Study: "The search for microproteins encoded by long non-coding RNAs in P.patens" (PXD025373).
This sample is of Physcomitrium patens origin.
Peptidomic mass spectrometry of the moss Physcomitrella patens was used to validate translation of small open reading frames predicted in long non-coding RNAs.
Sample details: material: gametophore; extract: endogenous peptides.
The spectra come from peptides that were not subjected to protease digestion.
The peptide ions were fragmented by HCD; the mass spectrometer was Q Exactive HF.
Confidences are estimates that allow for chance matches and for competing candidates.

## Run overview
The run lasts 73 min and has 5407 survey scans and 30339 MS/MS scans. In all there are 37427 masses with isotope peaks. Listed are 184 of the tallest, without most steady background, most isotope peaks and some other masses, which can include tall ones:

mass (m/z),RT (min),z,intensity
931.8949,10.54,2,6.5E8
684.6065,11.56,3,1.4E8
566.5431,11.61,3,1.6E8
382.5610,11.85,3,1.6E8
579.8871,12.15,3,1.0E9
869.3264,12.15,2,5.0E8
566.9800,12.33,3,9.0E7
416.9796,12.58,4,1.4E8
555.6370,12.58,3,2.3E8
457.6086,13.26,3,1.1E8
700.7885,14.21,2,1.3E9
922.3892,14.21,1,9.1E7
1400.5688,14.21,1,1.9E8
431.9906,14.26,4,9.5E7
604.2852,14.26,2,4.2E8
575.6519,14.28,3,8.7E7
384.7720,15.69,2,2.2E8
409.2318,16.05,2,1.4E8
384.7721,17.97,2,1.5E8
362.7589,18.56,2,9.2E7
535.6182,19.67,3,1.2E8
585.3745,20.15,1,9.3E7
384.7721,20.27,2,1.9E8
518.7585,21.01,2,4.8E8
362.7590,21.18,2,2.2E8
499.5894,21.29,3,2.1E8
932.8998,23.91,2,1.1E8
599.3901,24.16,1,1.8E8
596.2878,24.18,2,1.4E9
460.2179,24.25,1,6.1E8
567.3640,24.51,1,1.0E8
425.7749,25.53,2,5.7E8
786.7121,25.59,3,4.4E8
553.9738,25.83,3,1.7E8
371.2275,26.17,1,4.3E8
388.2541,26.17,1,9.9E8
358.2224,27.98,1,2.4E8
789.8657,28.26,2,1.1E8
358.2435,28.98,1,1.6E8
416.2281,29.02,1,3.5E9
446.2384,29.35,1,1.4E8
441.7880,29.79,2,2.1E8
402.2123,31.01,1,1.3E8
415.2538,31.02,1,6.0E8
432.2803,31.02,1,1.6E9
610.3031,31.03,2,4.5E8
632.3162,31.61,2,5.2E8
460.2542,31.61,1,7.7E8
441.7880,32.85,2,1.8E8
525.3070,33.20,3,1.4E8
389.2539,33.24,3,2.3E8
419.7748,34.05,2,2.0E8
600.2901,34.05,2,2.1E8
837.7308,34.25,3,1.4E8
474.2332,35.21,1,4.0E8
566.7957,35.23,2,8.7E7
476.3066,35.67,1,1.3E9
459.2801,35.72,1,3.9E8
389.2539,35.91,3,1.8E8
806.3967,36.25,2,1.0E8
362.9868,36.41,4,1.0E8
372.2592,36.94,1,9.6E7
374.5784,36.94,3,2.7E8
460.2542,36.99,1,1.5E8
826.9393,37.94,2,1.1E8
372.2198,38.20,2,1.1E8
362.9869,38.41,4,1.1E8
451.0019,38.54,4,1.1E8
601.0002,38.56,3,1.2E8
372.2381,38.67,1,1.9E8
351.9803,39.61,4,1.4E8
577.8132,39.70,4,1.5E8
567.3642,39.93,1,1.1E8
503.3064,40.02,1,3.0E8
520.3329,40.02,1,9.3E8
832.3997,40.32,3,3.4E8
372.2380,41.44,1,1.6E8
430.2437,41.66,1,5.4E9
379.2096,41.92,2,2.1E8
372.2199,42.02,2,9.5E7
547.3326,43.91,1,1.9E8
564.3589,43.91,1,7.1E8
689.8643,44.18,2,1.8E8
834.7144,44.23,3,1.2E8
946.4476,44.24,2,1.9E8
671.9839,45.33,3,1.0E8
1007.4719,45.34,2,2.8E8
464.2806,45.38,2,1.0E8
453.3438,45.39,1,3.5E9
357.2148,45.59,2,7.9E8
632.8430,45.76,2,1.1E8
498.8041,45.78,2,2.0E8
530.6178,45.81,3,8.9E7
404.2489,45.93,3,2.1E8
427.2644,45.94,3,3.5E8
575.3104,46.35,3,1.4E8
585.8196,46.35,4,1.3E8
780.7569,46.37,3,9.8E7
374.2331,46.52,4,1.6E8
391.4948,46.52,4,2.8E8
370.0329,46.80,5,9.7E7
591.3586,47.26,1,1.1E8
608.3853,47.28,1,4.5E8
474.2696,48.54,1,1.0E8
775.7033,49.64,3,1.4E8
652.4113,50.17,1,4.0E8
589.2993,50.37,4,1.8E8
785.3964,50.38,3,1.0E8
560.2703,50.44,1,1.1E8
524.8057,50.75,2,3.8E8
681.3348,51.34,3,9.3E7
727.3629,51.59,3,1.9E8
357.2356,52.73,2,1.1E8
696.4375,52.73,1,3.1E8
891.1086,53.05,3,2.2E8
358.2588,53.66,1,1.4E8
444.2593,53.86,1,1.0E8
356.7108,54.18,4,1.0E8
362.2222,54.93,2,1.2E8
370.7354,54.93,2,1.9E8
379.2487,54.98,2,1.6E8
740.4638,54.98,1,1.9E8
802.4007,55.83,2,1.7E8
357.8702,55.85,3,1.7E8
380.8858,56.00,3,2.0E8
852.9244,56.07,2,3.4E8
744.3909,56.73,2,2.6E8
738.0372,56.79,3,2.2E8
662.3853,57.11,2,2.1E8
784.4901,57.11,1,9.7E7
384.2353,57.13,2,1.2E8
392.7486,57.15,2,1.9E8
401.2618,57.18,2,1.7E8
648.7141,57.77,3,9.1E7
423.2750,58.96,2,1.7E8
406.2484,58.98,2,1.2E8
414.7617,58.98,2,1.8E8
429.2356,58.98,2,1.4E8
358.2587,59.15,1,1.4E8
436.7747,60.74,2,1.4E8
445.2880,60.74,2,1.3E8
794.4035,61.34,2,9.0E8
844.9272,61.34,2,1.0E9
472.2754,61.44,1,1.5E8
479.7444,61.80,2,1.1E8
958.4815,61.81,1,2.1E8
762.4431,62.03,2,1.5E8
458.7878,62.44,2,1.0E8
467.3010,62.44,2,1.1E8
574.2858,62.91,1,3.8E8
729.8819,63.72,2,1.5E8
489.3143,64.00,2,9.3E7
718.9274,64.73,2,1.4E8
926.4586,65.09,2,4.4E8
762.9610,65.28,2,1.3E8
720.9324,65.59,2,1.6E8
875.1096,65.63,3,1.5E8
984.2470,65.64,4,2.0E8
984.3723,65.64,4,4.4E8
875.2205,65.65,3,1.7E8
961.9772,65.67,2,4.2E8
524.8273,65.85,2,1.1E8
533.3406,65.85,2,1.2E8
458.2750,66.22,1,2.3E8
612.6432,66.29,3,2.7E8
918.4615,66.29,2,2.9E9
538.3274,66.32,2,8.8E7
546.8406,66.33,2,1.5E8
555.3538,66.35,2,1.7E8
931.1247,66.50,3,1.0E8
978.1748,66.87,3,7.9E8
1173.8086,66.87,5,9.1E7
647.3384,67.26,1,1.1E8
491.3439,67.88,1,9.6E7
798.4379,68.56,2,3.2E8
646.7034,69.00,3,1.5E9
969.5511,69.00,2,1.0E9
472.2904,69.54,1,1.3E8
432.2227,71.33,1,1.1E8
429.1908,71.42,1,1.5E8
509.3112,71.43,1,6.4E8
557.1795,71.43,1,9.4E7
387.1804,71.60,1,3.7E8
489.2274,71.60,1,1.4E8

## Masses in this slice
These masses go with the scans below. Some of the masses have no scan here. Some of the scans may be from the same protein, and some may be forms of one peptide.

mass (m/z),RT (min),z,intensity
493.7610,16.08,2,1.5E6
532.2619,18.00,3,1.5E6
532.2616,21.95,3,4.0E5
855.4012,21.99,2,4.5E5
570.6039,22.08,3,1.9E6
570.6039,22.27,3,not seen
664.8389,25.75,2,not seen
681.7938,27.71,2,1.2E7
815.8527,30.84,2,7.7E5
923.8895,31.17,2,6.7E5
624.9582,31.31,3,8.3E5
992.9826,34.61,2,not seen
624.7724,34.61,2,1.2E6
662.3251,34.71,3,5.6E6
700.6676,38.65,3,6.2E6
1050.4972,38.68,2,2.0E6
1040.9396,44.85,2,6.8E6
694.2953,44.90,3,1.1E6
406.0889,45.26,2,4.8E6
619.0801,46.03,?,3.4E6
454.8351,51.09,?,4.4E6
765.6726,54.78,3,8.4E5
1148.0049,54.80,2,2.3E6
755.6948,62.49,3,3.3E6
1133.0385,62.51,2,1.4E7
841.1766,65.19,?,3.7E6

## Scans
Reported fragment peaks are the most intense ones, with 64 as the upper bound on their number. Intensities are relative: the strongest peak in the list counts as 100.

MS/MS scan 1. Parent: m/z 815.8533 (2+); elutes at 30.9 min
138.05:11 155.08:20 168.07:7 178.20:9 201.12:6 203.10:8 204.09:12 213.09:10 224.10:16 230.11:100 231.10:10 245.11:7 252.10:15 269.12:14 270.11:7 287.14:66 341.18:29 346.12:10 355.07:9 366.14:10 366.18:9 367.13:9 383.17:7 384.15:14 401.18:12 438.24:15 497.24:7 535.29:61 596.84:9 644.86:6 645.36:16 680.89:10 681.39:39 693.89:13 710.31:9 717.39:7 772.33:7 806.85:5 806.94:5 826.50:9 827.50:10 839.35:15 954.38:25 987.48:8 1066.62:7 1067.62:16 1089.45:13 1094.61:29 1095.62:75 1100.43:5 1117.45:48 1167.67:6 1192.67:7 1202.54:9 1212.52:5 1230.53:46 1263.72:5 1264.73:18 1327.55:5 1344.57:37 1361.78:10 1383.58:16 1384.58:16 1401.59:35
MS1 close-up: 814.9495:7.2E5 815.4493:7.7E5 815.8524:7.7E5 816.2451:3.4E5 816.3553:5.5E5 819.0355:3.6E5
Assignments:
mz,ion
155.08,internal GP
203.10,a2
213.09,b2-18
230.11,y2
231.10,b2
269.12,y3-18
270.11,y3-17
287.14,y3
346.12,b3
383.17,y4-18
384.15,y4-17
401.18,y4
497.24,y5-17
710.31,b6
806.85,prec-18(2+)
839.35,b7
954.38,b8
1089.45,a9
1100.43,b9-17
1117.45,b9
1202.54,a10
1212.52,b10-18
1230.53,b10
1327.55,b11-17
1344.57,b11
1383.58,b12-18
1384.58,b12-18 iso1
1401.59,b12
Peptide candidates:
1. TEDINHEDYLNGPN (0.99)

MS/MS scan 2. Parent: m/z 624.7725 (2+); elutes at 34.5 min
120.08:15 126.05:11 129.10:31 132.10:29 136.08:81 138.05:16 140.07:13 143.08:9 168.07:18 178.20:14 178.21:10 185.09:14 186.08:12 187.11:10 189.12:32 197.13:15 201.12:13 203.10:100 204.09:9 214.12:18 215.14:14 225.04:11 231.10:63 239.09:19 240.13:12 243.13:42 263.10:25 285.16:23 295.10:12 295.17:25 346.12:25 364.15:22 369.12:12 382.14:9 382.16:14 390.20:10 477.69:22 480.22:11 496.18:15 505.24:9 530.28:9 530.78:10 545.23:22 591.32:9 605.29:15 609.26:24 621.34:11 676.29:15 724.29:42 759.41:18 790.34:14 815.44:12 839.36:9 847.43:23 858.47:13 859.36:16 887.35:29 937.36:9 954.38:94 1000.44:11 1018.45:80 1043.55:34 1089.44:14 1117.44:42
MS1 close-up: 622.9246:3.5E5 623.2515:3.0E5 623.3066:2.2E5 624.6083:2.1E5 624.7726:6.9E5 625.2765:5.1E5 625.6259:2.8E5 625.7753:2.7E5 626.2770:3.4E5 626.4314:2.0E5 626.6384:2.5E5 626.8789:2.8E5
Relative to scan 1, the neutral mass is about 382.16 Da lighter. Recurring here: scan 1's b2, b3, b7, b8 and b9.
Assignments:
mz,ion
132.10,y1
136.08,immonium Y
203.10,a2
231.10,b2
295.17,y2
346.12,b3
382.14,internal HED
477.69,b8(2+)
480.22,internal DINH
496.18,internal NHED
676.29,y5
790.34,y6
839.36,b7
937.36,b8-17
954.38,b8
1000.44,y8-18
1018.45,y8
1089.44,a9
1117.44,b9
Peptide candidates:
1. TEDINHEDYL (0.98)

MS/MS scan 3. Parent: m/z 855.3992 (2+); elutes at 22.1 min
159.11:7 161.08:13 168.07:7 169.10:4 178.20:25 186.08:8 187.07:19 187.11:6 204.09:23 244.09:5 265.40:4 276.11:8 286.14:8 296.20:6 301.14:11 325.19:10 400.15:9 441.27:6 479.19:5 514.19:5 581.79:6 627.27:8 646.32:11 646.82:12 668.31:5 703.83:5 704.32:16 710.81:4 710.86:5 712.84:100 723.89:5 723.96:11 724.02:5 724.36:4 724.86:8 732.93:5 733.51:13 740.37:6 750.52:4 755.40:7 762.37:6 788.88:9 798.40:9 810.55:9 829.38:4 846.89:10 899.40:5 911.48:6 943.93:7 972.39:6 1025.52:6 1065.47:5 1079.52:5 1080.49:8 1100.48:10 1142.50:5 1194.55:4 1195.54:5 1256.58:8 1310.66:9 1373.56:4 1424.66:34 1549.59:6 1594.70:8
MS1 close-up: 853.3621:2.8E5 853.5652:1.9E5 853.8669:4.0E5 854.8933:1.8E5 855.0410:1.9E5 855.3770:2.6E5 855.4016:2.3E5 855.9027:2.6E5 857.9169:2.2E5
Assignments:
mz,ion
169.10,internal PA
187.07,b2
286.14,b3
325.19,internal VPAG
400.15,y3
514.19,y4
627.27,y5
646.82,b13-18(2+)
703.83,y13-18(2+)
704.32,y13-17(2+)
712.84,y13(2+)
724.36,b14(2+)
762.37,y14(2+)
788.88,b15(2+)
846.89,prec-17(2+)
972.39,y8
1100.48,y9
1256.58,y11
1310.66,b13
1424.66,y13
Peptide candidates:
1. DAVPAGVKTEDINHED (0.99)

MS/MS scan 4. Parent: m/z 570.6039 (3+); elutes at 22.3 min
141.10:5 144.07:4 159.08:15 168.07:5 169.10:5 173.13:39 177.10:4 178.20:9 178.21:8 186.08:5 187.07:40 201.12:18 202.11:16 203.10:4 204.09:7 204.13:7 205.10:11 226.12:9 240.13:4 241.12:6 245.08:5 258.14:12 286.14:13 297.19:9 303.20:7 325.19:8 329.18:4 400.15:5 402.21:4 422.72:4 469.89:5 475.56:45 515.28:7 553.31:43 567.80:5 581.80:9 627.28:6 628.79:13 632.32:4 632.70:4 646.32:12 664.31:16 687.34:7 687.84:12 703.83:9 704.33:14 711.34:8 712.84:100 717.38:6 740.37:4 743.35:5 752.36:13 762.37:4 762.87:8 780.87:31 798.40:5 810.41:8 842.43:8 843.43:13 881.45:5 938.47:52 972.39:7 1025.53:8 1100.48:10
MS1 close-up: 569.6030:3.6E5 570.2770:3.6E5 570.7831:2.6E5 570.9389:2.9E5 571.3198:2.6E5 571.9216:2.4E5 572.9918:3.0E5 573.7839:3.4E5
The same neutral mass as scan 3, in a different charge state and at about the same time. Shared peaks include scan 3's b2, b3, y3, y5, y8, y9, y13(2+) and y14(2+).
Assignments:
mz,ion
159.08,a2
187.07,b2
226.12,internal PAG
245.08,y2-18
258.14,a3
286.14,b3
325.19,internal VPAG
400.15,y3
475.56,y13(3+)
627.28,y5
628.79,y11(2+)
664.31,y12(2+)
703.83,y13-18(2+)
704.33,y13-17(2+)
712.84,y13(2+)
762.37,y14(2+)
972.39,y8
1100.48,y9
Peptide candidates:
1. DAVPAGVKTEDINHED (0.99)

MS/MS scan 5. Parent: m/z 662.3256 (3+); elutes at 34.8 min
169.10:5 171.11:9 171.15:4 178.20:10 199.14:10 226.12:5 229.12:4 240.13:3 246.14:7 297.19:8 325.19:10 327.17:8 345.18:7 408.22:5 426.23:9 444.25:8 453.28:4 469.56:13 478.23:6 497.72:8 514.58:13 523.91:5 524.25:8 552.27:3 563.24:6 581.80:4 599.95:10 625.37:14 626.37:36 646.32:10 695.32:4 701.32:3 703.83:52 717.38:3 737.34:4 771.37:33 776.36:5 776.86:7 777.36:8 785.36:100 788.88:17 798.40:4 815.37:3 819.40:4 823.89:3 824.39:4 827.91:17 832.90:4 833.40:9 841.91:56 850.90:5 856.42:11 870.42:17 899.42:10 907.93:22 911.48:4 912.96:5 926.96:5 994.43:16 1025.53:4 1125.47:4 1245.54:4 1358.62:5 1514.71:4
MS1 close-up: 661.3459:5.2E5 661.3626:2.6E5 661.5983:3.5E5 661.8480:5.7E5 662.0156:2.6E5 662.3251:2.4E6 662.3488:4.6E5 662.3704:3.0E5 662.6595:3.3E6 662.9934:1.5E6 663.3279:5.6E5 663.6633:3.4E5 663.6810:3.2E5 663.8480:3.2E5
Assignments:
mz,ion
171.11,b2
229.12,y2-17
246.14,y2
788.88,b15(2+)
815.37,y14-17(2+)
823.89,y14(2+)
824.39,y14(2+) iso1
850.90,y15-17(2+)
870.42,b16(2+)
899.42,y16-17(2+)
907.93,y16(2+)
926.96,b17(2+)
Peptide candidates:
1. AVPAGVKTEDINHEDYLN (0.90)

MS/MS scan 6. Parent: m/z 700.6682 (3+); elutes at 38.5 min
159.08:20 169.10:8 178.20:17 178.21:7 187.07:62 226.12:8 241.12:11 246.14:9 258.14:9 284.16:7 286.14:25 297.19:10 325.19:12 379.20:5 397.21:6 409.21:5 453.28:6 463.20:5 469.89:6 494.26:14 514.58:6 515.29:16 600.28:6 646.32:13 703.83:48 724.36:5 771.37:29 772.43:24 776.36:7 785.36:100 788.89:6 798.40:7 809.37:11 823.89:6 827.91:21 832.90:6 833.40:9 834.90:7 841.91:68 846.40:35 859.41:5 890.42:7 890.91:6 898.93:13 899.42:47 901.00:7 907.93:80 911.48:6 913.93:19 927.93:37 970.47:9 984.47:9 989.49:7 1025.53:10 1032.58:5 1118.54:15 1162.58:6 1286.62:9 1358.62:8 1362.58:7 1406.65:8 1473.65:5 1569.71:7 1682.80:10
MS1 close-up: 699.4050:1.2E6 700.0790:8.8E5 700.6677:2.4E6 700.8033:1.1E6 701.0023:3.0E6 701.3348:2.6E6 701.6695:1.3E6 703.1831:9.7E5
Relative to scan 5, the neutral mass is about 115.03 Da heavier. The peaks in common include scan 5's y2, y14(2+) and y16(2+). Moved by the same mass, divided by the ion's charge: that scan's b2 to 286.14 (b3 here), b15(2+) to 846.40 (b16(2+) here), b16(2+) to 927.93 (b17(2+) here), b17(2+) to 984.47 (b18(2+) here).
Assignments:
mz,ion
159.08,a2
187.07,b2
226.12,internal PAG
246.14,y2
258.14,a3
286.14,b3
325.19,internal VPAG
409.21,y3
453.28,internal PAGVK
724.36,b14(2+)
788.89,b15(2+)
823.89,y14(2+)
846.40,b16(2+)
859.41,y15(2+)
898.93,y16-18(2+)
899.42,y16-17(2+)
907.93,y16(2+)
927.93,b17(2+)
984.47,b18(2+)
1362.58,y11
1473.65,y12-17
Peptide candidates:
1. DAVPAGVKTEDINHEDYLN (0.99)

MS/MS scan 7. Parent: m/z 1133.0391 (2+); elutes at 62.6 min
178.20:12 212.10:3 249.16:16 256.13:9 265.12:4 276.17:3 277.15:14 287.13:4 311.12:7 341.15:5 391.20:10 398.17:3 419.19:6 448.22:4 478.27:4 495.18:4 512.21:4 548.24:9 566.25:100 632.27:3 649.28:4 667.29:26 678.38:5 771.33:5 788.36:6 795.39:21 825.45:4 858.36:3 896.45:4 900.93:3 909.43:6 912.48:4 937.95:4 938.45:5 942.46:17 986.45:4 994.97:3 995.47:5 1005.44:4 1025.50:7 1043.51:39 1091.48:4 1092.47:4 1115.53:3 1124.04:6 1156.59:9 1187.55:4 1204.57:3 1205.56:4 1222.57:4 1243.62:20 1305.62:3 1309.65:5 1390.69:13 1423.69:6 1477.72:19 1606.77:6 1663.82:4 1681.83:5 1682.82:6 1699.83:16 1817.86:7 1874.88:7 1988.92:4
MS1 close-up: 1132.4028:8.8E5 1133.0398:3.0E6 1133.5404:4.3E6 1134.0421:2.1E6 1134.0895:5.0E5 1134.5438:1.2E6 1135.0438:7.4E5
Assignments:
mz,ion
212.10,internal PN
249.16,a2
256.13,internal TPG
265.12,internal TY
276.17,internal FK
277.15,b2
311.12,y2
341.15,internal PNE
391.20,b3
398.17,internal GPNE
419.19,internal PGTY
448.22,b4
478.27,internal TFKT
548.24,y5-18
566.25,y5
649.28,y6-18
667.29,y6
771.33,b7-17
788.36,b7
795.39,y7
858.36,b8-17
900.93,y16-17(2+)
909.43,y16(2+)
937.95,y17(2+)
938.45,y17(2+) iso1
942.46,y8
986.45,y18-17(2+)
994.97,y18(2+)
995.47,y18(2+) iso1
1005.44,b9-17
1025.50,y9-18
1043.51,y9
1091.48,b10-18
1124.04,prec-18(2+)
1156.59,y10
1204.57,b11-18
1205.56,b11-17
1222.57,b11
1243.62,y11
1305.62,b12-18
1390.69,y12
1477.72,y13
1606.77,y14
1681.83,b15-18
1682.82,b15-17
1699.83,b15
1817.86,y16
1874.88,y17
1988.92,y18
Peptide candidates:
1. YLNGPNESFSITFKTPGTYE (0.99)

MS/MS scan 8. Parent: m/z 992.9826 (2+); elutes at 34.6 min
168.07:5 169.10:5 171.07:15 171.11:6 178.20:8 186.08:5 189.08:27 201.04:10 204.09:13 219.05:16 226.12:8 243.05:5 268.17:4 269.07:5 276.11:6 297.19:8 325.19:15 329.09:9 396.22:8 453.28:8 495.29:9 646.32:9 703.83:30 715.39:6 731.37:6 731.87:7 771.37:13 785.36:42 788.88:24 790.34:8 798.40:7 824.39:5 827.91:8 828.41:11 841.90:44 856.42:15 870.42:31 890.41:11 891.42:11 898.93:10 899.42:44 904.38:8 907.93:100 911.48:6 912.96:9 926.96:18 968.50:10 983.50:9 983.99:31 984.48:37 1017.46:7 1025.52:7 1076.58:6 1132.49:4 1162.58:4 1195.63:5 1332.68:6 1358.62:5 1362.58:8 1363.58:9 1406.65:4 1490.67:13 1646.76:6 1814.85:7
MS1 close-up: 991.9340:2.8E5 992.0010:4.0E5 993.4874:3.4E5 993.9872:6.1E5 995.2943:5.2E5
The same neutral mass as scan 5, at another charge and at about the same time. The peaks in common include that scan's b2, b15(2+), b16(2+), b17(2+) and y16(2+).
Assignments:
mz,ion
169.10,internal PA
171.11,b2
226.12,internal PAG
268.17,b3
325.19,internal VPAG
396.22,b5
453.28,internal PAGVK
495.29,b6
731.37,b14(2+)
731.87,b14(2+) iso1
788.88,b15(2+)
790.34,y6
870.42,b16(2+)
898.93,y16-18(2+)
899.42,y16-17(2+)
904.38,y7
907.93,y16(2+)
926.96,b17(2+)
968.50,b10
984.48,prec-17(2+)
1017.46,y8
1132.49,y9
1195.63,b12
1332.68,b13
1362.58,y11
1363.58,y11 iso1
1490.67,y12
1646.76,y14
1814.85,y16
Peptide candidates:
1. AVPAGVKTEDINHEDYLN (0.99)

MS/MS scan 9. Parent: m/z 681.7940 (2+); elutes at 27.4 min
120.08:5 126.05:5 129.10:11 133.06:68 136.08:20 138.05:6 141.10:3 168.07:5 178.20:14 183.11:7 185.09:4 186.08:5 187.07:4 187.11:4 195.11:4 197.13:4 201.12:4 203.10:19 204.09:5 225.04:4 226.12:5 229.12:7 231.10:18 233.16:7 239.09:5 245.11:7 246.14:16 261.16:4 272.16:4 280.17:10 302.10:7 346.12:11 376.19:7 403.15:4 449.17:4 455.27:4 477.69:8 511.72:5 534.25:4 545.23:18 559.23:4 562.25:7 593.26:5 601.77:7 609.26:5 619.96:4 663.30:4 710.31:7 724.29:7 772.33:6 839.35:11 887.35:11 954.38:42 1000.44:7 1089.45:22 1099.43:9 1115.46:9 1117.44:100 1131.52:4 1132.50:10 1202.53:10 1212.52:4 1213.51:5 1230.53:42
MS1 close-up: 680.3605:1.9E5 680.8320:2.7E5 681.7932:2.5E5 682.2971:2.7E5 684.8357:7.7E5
Against scan 2, this peptide measures about 114.04 Da heavier. Shared peaks include scan 2's b2, b3, b7, b8, b8(2+) and b9. Shifted by that mass: scan 2's y1 to 246.14 (y2 here), y8 to 1132.50 (y9 here).
Assignments:
mz,ion
133.06,y1
136.08,immonium Y
203.10,a2
229.12,y2-17
231.10,b2
246.14,y2
346.12,b3
477.69,b8(2+)
559.23,b9(2+)
710.31,b6
772.33,y6-18
839.35,b7
887.35,y7-17
954.38,b8
1000.44,y8-17
1089.45,a9
1099.43,b9-18
1115.46,y9-17
1117.44,b9
1132.50,y9
1202.53,a10
1212.52,b10-18
1213.51,b10-17
1230.53,b10
Peptide candidates:
1. TEDINHEDYLN (0.98)

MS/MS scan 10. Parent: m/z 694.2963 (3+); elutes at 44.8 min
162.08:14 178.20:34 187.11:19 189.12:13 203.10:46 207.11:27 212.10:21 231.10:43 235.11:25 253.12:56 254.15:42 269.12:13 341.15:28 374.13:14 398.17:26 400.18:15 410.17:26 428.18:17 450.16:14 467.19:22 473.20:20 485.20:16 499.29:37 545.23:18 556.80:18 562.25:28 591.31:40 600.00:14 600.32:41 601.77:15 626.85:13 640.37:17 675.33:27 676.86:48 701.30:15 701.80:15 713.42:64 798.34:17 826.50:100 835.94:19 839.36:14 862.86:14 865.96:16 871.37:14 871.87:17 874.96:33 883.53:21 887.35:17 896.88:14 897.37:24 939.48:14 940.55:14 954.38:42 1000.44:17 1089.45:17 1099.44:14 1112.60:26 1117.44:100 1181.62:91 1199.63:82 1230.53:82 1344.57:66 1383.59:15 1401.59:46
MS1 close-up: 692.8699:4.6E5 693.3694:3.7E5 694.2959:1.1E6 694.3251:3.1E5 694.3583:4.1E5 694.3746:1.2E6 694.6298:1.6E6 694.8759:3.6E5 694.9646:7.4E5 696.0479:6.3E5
Against scan 1, the neutral mass is about 450.18 Da heavier. The peaks in common include scan 1's b2, b7, b8, b9, b10, b11 and b12.
Assignments:
mz,ion
203.10,a2
231.10,b2
235.11,y2-18
253.12,y2
269.12,internal NGP
341.15,internal PNE
398.17,internal GPNE
428.18,internal PNES
701.30,b12(2+)
701.80,b12(2+) iso1
798.34,b14-17(2+)
839.36,b7
862.86,b15-17(2+)
871.37,b15(2+)
871.87,b15(2+) iso1
954.38,b8
1089.45,a9
1099.44,b9-18
1117.44,b9
1230.53,b10
1344.57,b11
1383.59,b12-18
1401.59,b12
Peptide candidates:
1. TEDINHEDYLNGPNESFS (0.99)
Apparently also in the isolation window: KEGAITIIGGGDSVA (2+), giving y2 189.12, b5 499.29, y7 562.25, y8 675.33, b7 713.42, b8 826.50, b9 883.53, b10 940.55, b12 1112.60, b13 1199.63

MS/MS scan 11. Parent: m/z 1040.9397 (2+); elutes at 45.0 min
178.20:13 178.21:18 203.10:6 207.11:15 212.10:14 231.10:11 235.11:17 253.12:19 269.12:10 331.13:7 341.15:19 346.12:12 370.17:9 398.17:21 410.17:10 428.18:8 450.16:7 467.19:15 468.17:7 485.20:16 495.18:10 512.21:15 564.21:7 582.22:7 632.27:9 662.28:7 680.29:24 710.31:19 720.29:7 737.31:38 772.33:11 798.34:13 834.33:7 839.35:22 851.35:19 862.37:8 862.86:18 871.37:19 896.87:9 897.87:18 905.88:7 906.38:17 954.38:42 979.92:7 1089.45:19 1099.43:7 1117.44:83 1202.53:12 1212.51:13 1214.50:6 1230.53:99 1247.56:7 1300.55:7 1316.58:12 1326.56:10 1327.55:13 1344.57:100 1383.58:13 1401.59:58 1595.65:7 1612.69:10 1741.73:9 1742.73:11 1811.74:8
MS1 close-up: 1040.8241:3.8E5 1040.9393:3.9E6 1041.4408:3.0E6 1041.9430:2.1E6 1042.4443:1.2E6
The same neutral mass as scan 10, at another charge and at about the same time. The peaks in common include that scan's b7, b8, b9, b10, b11, b12, b15(2+) and y2.
Assignments:
mz,ion
203.10,a2
212.10,internal PN
231.10,b2
235.11,y2-18
253.12,y2
269.12,internal NGP
331.13,internal NES
341.15,internal PNE
346.12,b3
398.17,internal GPNE
428.18,internal PNES
662.28,y6-18
680.29,y6
710.31,b6
720.29,y7-17
737.31,y7
798.34,b14-17(2+)
834.33,y8-17
839.35,b7
851.35,y8
862.37,b15-18(2+)
862.86,b15-17(2+)
871.37,b15(2+)
905.88,b16-18(2+)
906.38,b16-17(2+)
954.38,b8
1089.45,a9
1099.43,b9-18
1117.44,b9
1202.53,a10
1212.51,b10-18
1230.53,b10
1316.58,a11
1326.56,b11-18
1327.55,b11-17
1344.57,b11
1383.58,b12-18
1401.59,b12
1595.65,b14-17
1612.69,b14
1741.73,b15
1742.73,b15 iso1
1811.74,b16-17
Peptide candidates:
1. TEDINHEDYLNGPNESFS (0.99)

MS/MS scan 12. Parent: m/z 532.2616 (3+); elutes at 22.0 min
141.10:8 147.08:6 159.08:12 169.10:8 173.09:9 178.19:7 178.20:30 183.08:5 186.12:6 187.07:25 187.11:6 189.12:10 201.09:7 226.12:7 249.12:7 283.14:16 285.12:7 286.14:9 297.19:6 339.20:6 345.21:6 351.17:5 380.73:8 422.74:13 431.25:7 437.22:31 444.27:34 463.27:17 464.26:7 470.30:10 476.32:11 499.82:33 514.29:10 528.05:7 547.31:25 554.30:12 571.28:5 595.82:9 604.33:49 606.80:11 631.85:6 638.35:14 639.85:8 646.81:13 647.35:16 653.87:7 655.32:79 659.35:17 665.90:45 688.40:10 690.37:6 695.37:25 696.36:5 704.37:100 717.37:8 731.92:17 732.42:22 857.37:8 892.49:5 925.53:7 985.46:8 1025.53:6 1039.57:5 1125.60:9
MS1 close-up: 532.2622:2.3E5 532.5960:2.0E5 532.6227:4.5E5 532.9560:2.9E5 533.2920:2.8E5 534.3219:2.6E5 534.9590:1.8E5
Relative to scan 3, the neutral mass is about 115.02 Da lighter. Recurring here: scan 3's b2 and b3. Shifted by that mass, divided by the ion's charge: scan 3's y3 to 285.12 (y2 here), y8 to 857.37 (y7 here), y9 to 985.46 (y8 here), y13(2+) to 655.32 (y12(2+) here).
Assignments:
mz,ion
159.08,a2
187.07,b2
285.12,y2
286.14,b3
437.22,y12(3+)
571.28,y10(2+)
606.80,y11(2+)
646.81,y12-17(2+)
655.32,y12(2+)
857.37,y7
985.46,y8
Peptide candidates:
1. DAVPAGVKTEDINHE (0.99)

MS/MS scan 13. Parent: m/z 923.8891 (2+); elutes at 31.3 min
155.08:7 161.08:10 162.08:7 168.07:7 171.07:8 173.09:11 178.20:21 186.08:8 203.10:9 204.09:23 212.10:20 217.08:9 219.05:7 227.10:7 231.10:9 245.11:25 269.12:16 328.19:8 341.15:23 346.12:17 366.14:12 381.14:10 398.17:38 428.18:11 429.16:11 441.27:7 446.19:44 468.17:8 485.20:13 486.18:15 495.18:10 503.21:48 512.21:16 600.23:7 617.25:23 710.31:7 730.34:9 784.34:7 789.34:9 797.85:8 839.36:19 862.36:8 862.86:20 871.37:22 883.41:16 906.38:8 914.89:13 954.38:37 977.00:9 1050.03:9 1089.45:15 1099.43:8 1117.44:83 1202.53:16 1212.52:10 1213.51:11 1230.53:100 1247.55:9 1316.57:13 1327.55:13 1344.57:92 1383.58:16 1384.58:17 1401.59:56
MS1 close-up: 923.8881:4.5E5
Against scan 1, the neutral mass is about 216.07 Da heavier. Shared peaks include scan 1's b3, b6, b7, b8, b9, b10, b11 and b12. Shifted by that mass: that scan's y2 to 446.19 (y4 here), y3 to 503.21 (y5 here), y4 to 617.25 (y6 here).
Assignments:
mz,ion
155.08,internal GP
203.10,a2
212.10,internal PN
217.08,y2-18
231.10,b2
269.12,internal NGP
341.15,internal PNE
346.12,b3
398.17,internal GPNE
428.18,y4-18
429.16,y4-17
446.19,y4
485.20,y5-18
486.18,y5-17
503.21,y5
600.23,y6-17
617.25,y6
710.31,b6
730.34,y7
797.85,b14-18(2+)
839.36,b7
862.36,b15-18(2+)
862.86,b15-17(2+)
871.37,b15(2+)
914.89,prec-18(2+)
954.38,b8
1089.45,a9
1099.43,b9-18
1117.44,b9
1202.53,a10
1212.52,b10-18
1213.51,b10-17
1230.53,b10
1316.57,a11
1327.55,b11-17
1344.57,b11
1383.58,b12-18
1384.58,b12-17
1401.59,b12
Peptide candidates:
1. TEDINHEDYLNGPNES (0.99)

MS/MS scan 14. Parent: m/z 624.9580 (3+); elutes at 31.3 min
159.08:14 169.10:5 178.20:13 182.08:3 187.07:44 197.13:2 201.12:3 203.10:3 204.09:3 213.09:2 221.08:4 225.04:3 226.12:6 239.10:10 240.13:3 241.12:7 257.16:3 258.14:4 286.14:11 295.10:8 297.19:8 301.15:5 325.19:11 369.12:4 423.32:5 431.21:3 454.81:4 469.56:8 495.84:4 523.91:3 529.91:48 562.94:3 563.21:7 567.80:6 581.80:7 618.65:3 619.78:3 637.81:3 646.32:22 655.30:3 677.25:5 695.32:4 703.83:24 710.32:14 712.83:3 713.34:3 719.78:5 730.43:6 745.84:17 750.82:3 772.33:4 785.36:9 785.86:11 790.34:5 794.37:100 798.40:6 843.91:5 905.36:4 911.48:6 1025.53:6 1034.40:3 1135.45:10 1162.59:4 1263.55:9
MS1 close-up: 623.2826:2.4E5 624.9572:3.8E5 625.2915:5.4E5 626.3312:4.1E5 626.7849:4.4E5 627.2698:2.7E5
Compared with scan 4, this peptide measures about 163.06 Da heavier. Shared peaks include that scan's b2 and b3. Shifted by that mass, divided by the ion's charge: that scan's y3 to 563.21 (y4 here), y5 to 790.34 (y6 here), y8 to 1135.45 (y9 here), y9 to 1263.55 (y10 here), y11(2+) to 710.32 (y12(2+) here).
Assignments:
mz,ion
159.08,a2
169.10,internal PA
182.08,y1
187.07,b2
197.13,internal VP
226.12,internal PAG
258.14,a3
286.14,b3
325.19,internal VPAG
529.91,y14(3+)
562.94,y15(3+)
563.21,y4
677.25,y5
710.32,y12(2+)
745.84,y13(2+)
785.36,y14-18(2+)
785.86,y14-17(2+)
790.34,y6
794.37,y14(2+)
843.91,y15(2+)
905.36,y7
1034.40,y8
1135.45,y9
1263.55,y10
Peptide candidates:
1. DAVPAGVKTEDINHEDY (0.99)

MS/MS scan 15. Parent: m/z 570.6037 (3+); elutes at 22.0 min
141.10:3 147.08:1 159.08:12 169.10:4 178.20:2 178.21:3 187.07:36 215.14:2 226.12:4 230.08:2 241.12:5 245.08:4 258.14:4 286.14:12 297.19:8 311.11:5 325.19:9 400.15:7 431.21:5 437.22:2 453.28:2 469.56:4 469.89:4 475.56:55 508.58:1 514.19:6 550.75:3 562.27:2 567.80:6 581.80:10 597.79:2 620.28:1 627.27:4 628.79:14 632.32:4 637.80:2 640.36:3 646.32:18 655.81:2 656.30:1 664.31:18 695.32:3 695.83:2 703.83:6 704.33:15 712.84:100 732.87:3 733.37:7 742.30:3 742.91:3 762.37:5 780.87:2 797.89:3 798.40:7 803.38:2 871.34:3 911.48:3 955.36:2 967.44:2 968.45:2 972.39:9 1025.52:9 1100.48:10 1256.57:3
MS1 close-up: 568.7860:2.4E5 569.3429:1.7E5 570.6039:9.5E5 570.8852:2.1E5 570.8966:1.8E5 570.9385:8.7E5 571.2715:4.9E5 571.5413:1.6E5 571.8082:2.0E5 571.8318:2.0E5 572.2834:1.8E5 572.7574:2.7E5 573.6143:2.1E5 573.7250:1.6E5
The same precursor as scan 4 and at about the same time. Shared peaks include that scan's y5, y8, y9, y11(2+), y12(2+), y13(2+), y13(3+) and y14(2+).
Assignments:
mz,ion
141.10,internal PA-28
159.08,a2
169.10,internal PA
187.07,b2
226.12,internal PAG
245.08,y2-18
258.14,a3
286.14,b3
325.19,internal VPAG
400.15,y3
453.28,internal PAGVK
475.56,y13(3+)
508.58,y14(3+)
514.19,y4
550.75,y9(2+)
620.28,y11-17(2+)
627.27,y5
628.79,y11(2+)
664.31,y12(2+)
703.83,y13-18(2+)
704.33,y13-17(2+)
712.84,y13(2+)
742.30,y6
762.37,y14(2+)
797.89,y15(2+)
871.34,y7
955.36,y8-17
972.39,y8
1100.48,y9
1256.57,y11
Peptide candidates:
1. DAVPAGVKTEDINHED (0.99)

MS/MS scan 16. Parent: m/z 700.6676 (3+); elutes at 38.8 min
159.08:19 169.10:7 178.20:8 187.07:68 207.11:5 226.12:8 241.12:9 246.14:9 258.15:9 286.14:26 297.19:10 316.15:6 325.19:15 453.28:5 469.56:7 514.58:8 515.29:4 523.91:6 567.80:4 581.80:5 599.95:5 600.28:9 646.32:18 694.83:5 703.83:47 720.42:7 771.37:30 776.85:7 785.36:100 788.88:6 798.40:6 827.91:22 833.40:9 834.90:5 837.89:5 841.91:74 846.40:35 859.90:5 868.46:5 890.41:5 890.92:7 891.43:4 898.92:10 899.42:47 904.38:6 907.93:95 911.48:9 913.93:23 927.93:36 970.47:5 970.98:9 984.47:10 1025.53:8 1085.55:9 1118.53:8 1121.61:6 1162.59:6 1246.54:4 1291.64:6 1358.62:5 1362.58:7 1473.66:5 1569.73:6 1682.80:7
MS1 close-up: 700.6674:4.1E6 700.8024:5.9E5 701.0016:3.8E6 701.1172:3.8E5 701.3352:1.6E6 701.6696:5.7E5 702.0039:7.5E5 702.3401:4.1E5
Same precursor as scan 6 and at about the same time. The peaks in common include scan 6's b3, b15(2+), b16(2+), b17(2+), b18(2+), y2, y11 and y16(2+).
Assignments:
mz,ion
159.08,a2
169.10,internal PA
187.07,b2
226.12,internal PAG
246.14,y2
258.15,a3
286.14,b3
325.19,internal VPAG
453.28,internal PAGVK
788.88,b15(2+)
837.89,b16-17(2+)
846.40,b16(2+)
898.92,y16-18(2+)
899.42,y16-17(2+)
904.38,y7
907.93,y16(2+)
927.93,b17(2+)
984.47,b18(2+)
1362.58,y11
Peptide candidates:
1. DAVPAGVKTEDINHEDYLN (0.90)

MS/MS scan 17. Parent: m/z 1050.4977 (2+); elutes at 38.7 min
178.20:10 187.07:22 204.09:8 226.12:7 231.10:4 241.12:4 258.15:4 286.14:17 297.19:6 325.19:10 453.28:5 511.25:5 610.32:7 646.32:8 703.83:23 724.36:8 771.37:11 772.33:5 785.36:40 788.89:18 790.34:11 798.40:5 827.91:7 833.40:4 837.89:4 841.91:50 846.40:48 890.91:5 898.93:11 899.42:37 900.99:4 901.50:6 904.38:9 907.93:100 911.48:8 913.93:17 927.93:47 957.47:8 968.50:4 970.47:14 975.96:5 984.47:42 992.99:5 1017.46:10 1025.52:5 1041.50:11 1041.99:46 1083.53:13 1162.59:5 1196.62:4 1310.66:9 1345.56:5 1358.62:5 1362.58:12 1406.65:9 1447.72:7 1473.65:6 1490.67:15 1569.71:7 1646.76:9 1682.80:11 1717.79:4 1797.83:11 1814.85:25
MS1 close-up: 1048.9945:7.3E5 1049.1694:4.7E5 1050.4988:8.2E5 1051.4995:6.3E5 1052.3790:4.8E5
The same neutral mass as scan 16, at another charge and at about the same time. The peaks in common include that scan's b3, b15(2+), b16(2+), b17(2+), b18(2+), y7, y11 and y16(2+).
Assignments:
mz,ion
187.07,b2
226.12,internal PAG
231.10,internal TE
258.15,a3
286.14,b3
325.19,internal VPAG
453.28,internal PAGVK
511.25,b6
610.32,b7
724.36,b14(2+)
772.33,y6-18
788.89,b15(2+)
790.34,y6
837.89,b16-17(2+)
846.40,b16(2+)
898.93,y16-18(2+)
899.42,y16-17(2+)
904.38,y7
907.93,y16(2+)
927.93,b17(2+)
957.47,y17(2+)
968.50,b10
975.96,b18-17(2+)
984.47,b18(2+)
992.99,y18(2+)
1017.46,y8
1041.50,prec-18(2+)
1041.99,prec-17(2+)
1083.53,b11
1196.62,b12
1310.66,b13
1345.56,y11-17
1362.58,y11
1447.72,b14
1473.65,y12-17
1490.67,y12
1646.76,y14
1717.79,y15
1797.83,y16-17
1814.85,y16
Peptide candidates:
1. DAVPAGVKTEDINHEDYLN (0.99)

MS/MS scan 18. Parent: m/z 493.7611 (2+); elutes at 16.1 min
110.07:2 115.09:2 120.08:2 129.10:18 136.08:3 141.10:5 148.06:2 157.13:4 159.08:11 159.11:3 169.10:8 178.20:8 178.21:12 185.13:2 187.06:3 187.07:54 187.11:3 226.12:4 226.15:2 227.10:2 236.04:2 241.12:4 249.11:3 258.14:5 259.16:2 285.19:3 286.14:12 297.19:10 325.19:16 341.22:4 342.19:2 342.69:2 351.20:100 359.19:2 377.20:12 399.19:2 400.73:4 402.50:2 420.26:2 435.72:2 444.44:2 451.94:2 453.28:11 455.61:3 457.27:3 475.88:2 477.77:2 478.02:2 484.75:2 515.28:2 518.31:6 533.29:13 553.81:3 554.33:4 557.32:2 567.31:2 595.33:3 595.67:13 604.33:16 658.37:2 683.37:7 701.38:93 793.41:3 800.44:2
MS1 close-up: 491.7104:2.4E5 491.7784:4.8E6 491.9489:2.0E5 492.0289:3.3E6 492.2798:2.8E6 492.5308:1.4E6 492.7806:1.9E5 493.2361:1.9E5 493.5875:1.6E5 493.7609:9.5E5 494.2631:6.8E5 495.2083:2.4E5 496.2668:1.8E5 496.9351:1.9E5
Against scan 12, this peptide measures about 608.26 Da lighter. Recurring here: scan 12's b2 and b3. Moved by the same mass, divided by the ion's charge: that scan's y7 to 249.11 (y2 here), y8 to 377.20 (y3 here), y12(2+) to 351.20 (y7(2+) here).
Assignments:
mz,ion
141.10,internal PA-28
148.06,y1
159.08,a2
169.10,internal PA
187.07,b2
226.12,internal PAG
249.11,y2
258.14,a3
285.19,internal GVK
286.14,b3
325.19,internal VPAG
342.19,y7-18(2+)
351.20,y7(2+)
359.19,y3-18
377.20,y3
400.73,y8(2+)
453.28,internal PAGVK
484.75,prec-18(2+)
515.28,y5-18
533.29,y5
554.33,internal PAGVKT
604.33,y6
683.37,y7-18
701.38,y7
800.44,y8
Peptide candidates:
1. DAVPAGVKTE (0.98)

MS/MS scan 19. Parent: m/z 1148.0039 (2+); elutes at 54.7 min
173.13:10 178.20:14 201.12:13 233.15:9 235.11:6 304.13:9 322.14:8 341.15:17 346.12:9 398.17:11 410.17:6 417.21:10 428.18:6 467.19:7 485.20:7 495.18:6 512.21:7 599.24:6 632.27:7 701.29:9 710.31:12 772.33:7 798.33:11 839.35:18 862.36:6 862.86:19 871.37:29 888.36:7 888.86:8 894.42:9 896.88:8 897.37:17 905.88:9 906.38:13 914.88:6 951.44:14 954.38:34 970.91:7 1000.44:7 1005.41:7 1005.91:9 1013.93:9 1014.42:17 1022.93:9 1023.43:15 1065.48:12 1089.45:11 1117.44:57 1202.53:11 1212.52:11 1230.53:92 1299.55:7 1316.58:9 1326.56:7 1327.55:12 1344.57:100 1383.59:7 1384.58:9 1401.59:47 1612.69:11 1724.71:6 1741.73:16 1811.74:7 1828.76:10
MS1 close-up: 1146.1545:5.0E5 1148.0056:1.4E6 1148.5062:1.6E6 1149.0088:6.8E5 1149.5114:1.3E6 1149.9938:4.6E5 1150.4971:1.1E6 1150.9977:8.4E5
Relative to scan 10, the neutral mass is about 214.13 Da heavier. Shared peaks include that scan's b7, b8, b9, b10, b11, b12, b12(2+) and b15(2+).
Assignments:
mz,ion
173.13,internal SI-28
201.12,internal SI
233.15,y2
235.11,internal SF
304.13,internal SFS-18
322.14,internal SFS
341.15,internal PNE
346.12,b3
398.17,internal GPNE
428.18,internal PNES
701.29,b12(2+)
710.31,b6
798.33,b14-17(2+)
839.35,b7
862.36,b15-18(2+)
862.86,b15-17(2+)
871.37,b15(2+)
894.42,y8
905.88,b16-18(2+)
906.38,b16-17(2+)
914.88,b16(2+)
951.44,y9
954.38,b8
1022.93,b18-18(2+)
1023.43,b18-17(2+)
1065.48,y10
1089.45,a9
1117.44,b9
1202.53,a10
1212.52,b10-18
1230.53,b10
1316.58,a11
1326.56,b11-18
1327.55,b11-17
1344.57,b11
1383.59,b12-18
1384.58,b12-17
1401.59,b12
1612.69,b14
1724.71,b15-17
1741.73,b15
1811.74,b16-17
1828.76,b16
Peptide candidates:
1. TEDINHEDYLNGPNESFSIT (0.99)

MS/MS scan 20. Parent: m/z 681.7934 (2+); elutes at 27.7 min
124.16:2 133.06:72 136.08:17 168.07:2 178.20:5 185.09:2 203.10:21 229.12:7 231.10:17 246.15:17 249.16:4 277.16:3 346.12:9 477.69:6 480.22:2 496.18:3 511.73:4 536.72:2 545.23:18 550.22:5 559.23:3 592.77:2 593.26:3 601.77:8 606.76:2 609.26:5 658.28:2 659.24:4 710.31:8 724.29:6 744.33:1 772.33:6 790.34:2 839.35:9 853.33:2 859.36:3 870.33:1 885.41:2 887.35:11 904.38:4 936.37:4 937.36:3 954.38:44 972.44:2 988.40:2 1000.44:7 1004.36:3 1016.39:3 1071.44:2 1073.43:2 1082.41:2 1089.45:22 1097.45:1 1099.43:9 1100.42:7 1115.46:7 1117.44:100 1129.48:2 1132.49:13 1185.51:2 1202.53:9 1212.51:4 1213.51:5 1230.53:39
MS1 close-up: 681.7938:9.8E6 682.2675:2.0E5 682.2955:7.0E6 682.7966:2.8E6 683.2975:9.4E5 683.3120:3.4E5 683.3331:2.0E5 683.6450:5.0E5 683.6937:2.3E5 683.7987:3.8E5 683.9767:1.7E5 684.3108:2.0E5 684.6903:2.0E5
Same precursor as scan 9 and at about the same time. Shared peaks include that scan's b8, b8(2+), b9, b9(2+), b10, y1, y2 and y9.
Assignments:
mz,ion
133.06,y1
136.08,immonium Y
203.10,a2
229.12,y2-17
231.10,b2
246.15,y2
249.16,internal YL-28
277.16,internal YL
346.12,b3
477.69,b8(2+)
480.22,internal DINH
496.18,internal NHED
550.22,b9-18(2+)
559.23,b9(2+)
606.76,b10-18(2+)
710.31,b6
772.33,y6-18
790.34,y6
839.35,b7
887.35,y7-17
904.38,y7
936.37,b8-18
937.36,b8-17
954.38,b8
1000.44,y8-17
1089.45,a9
1099.43,b9-18
1100.42,b9-17
1115.46,y9-17
1117.44,b9
1132.49,y9
1202.53,a10
1212.51,b10-18
1213.51,b10-17
1230.53,b10
Peptide candidates:
1. TEDINHEDYLN (0.99)

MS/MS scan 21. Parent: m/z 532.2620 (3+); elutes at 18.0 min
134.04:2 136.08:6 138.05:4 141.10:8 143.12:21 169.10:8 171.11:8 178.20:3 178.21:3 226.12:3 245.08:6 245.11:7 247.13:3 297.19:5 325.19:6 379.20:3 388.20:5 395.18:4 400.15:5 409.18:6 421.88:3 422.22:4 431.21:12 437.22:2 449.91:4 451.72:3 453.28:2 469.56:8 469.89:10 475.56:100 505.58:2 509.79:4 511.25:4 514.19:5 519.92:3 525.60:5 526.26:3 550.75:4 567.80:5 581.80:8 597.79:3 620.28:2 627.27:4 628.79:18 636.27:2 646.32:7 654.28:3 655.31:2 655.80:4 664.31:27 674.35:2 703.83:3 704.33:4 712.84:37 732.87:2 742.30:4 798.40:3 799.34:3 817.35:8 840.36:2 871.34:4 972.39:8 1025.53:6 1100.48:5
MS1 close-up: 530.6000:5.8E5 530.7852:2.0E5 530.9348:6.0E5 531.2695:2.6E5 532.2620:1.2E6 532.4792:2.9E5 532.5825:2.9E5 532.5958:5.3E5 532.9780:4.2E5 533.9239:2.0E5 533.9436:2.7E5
Compared with scan 3, the neutral mass is about 115.02 Da lighter. The peaks in common include that scan's y3, y4, y5, y8, y9 and y13(2+).
Assignments:
mz,ion
134.04,y1
143.12,a2
171.11,b2
226.12,internal PAG
245.08,y2-18
325.19,internal VPAG
400.15,y3
453.28,internal PAGVK
475.56,y13(3+)
514.19,y4
526.26,prec-18(3+)
550.75,y9(2+)
620.28,y11-17(2+)
627.27,y5
628.79,y11(2+)
655.31,y12-18(2+)
655.80,y12-17(2+)
664.31,y12(2+)
703.83,y13-18(2+)
704.33,y13-17(2+)
712.84,y13(2+)
742.30,y6
871.34,y7
972.39,y8
1100.48,y9
Peptide candidates:
1. AVPAGVKTEDINHED (0.99)

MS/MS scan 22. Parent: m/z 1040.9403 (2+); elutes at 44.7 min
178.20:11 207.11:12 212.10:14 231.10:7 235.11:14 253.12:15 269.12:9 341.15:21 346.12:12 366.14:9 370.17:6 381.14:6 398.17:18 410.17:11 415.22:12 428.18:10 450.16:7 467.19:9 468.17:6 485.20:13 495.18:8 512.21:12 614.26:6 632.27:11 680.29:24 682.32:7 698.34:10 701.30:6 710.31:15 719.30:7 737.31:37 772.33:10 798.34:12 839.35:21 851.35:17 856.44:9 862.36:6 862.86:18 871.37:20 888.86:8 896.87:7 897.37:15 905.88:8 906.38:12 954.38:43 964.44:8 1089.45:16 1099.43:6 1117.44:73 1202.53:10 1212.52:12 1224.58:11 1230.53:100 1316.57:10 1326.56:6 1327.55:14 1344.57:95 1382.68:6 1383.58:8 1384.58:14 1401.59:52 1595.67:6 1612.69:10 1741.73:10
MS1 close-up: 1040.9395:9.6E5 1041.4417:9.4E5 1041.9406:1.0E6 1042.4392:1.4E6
The same neutral mass as scan 10, at another charge and at about the same time. The peaks in common include that scan's b8, b9, b10, b11, b12, b12(2+), b15(2+) and y2.
Assignments:
mz,ion
212.10,internal PN
231.10,b2
235.11,y2-18
253.12,y2
269.12,internal NGP
341.15,internal PNE
346.12,b3
398.17,internal GPNE
428.18,internal PNES
680.29,y6
682.32,a6
701.30,b12(2+)
710.31,b6
719.30,y7-18
737.31,y7
798.34,b14-17(2+)
839.35,b7
851.35,y8
862.36,b15-18(2+)
862.86,b15-17(2+)
871.37,b15(2+)
905.88,b16-18(2+)
906.38,b16-17(2+)
954.38,b8
964.44,y9
1089.45,a9
1099.43,b9-18
1117.44,b9
1202.53,a10
1212.52,b10-18
1230.53,b10
1316.57,a11
1326.56,b11-18
1327.55,b11-17
1344.57,b11
1383.58,b12-18
1384.58,b12-17
1401.59,b12
1595.67,b14-17
1612.69,b14
1741.73,b15
Peptide candidates:
1. TEDINHEDYLNGPNESFS (0.99)

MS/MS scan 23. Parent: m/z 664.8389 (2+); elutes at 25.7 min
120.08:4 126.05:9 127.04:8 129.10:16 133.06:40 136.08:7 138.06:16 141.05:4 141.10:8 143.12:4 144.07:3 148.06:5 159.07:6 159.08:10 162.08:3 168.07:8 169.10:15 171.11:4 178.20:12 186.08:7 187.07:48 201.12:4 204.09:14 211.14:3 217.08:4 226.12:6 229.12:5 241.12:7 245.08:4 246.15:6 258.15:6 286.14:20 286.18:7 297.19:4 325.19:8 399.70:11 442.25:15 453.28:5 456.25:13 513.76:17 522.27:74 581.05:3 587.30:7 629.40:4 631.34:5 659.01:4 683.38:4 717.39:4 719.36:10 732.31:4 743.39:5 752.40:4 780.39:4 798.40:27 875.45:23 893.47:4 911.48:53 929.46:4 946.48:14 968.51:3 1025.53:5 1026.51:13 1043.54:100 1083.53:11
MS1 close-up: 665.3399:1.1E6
Relative to scan 12, the neutral mass is about 266.10 Da lighter. Shared peaks include that scan's b2 and b3. Shifted by that mass, divided by the ion's charge: scan 12's y8 to 719.36 (y6 here), y12(2+) to 522.27 (y10(2+) here).
Assignments:
mz,ion
133.06,y1
141.10,internal PA-28
143.12,internal AV-28
159.08,a2
169.10,internal PA
171.11,internal AV
187.07,b2
217.08,internal ED-28
226.12,internal PAG
229.12,y2-17
245.08,internal ED
246.15,y2
258.15,a3
286.14,b3
325.19,internal VPAG
453.28,internal PAGVK
513.76,y10-17(2+)
522.27,y10(2+)
719.36,y6
875.45,y8
929.46,y9-17
946.48,y9
968.51,b10
1025.53,y10-18
1026.51,y10-17
1043.54,y10
1083.53,b11
Peptide candidates:
1. DAVPAGVKTEDIN (0.99)

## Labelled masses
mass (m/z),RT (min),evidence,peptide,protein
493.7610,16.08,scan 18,DAVPAGVKTE,PETE
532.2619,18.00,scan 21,AVPAGVKTEDINHED,PETE
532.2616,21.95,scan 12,DAVPAGVKTEDINHE,PETE
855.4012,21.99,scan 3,DAVPAGVKTEDINHED,PETE
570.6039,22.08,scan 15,DAVPAGVKTEDINHED,PETE
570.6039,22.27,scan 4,DAVPAGVKTEDINHED,PETE
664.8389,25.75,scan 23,DAVPAGVKTEDIN,PETE
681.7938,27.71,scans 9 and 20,TEDINHEDYLN,PETE
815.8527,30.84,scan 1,TEDINHEDYLNGPN,PETE
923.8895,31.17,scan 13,TEDINHEDYLNGPNES,PETE
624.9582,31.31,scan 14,DAVPAGVKTEDINHEDY,PETE
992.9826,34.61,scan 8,AVPAGVKTEDINHEDYLN,PETE
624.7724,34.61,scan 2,TEDINHEDYL,PETE
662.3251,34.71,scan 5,AVPAGVKTEDINHEDYLN,PETE
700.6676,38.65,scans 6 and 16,DAVPAGVKTEDINHEDYLN,PETE
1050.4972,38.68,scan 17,DAVPAGVKTEDINHEDYLN,PETE
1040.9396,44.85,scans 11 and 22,TEDINHEDYLNGPNESFS,PETE
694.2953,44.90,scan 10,TEDINHEDYLNGPNESFS,PETE
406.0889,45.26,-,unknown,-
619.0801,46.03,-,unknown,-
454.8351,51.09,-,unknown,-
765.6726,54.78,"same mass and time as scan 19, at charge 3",TEDINHEDYLNGPNESFSIT,PETE
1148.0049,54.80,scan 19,TEDINHEDYLNGPNESFSIT,PETE
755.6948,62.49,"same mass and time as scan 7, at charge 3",YLNGPNESFSITFKTPGTYE,PETE
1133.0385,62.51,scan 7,YLNGPNESFSITFKTPGTYE,PETE
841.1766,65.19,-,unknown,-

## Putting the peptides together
- Scans 1, 2, 3, 4, 5, 6, 7, 8, 9, 10, 11, 12, 13, 14, 15, 16, 17, 18, 19, 20, 21, 22 and 23: 15 peptides of Plastocyanin, chloroplastic (PETE, Q9SXW9). These scans cover residues 115-150 of its 168 residues.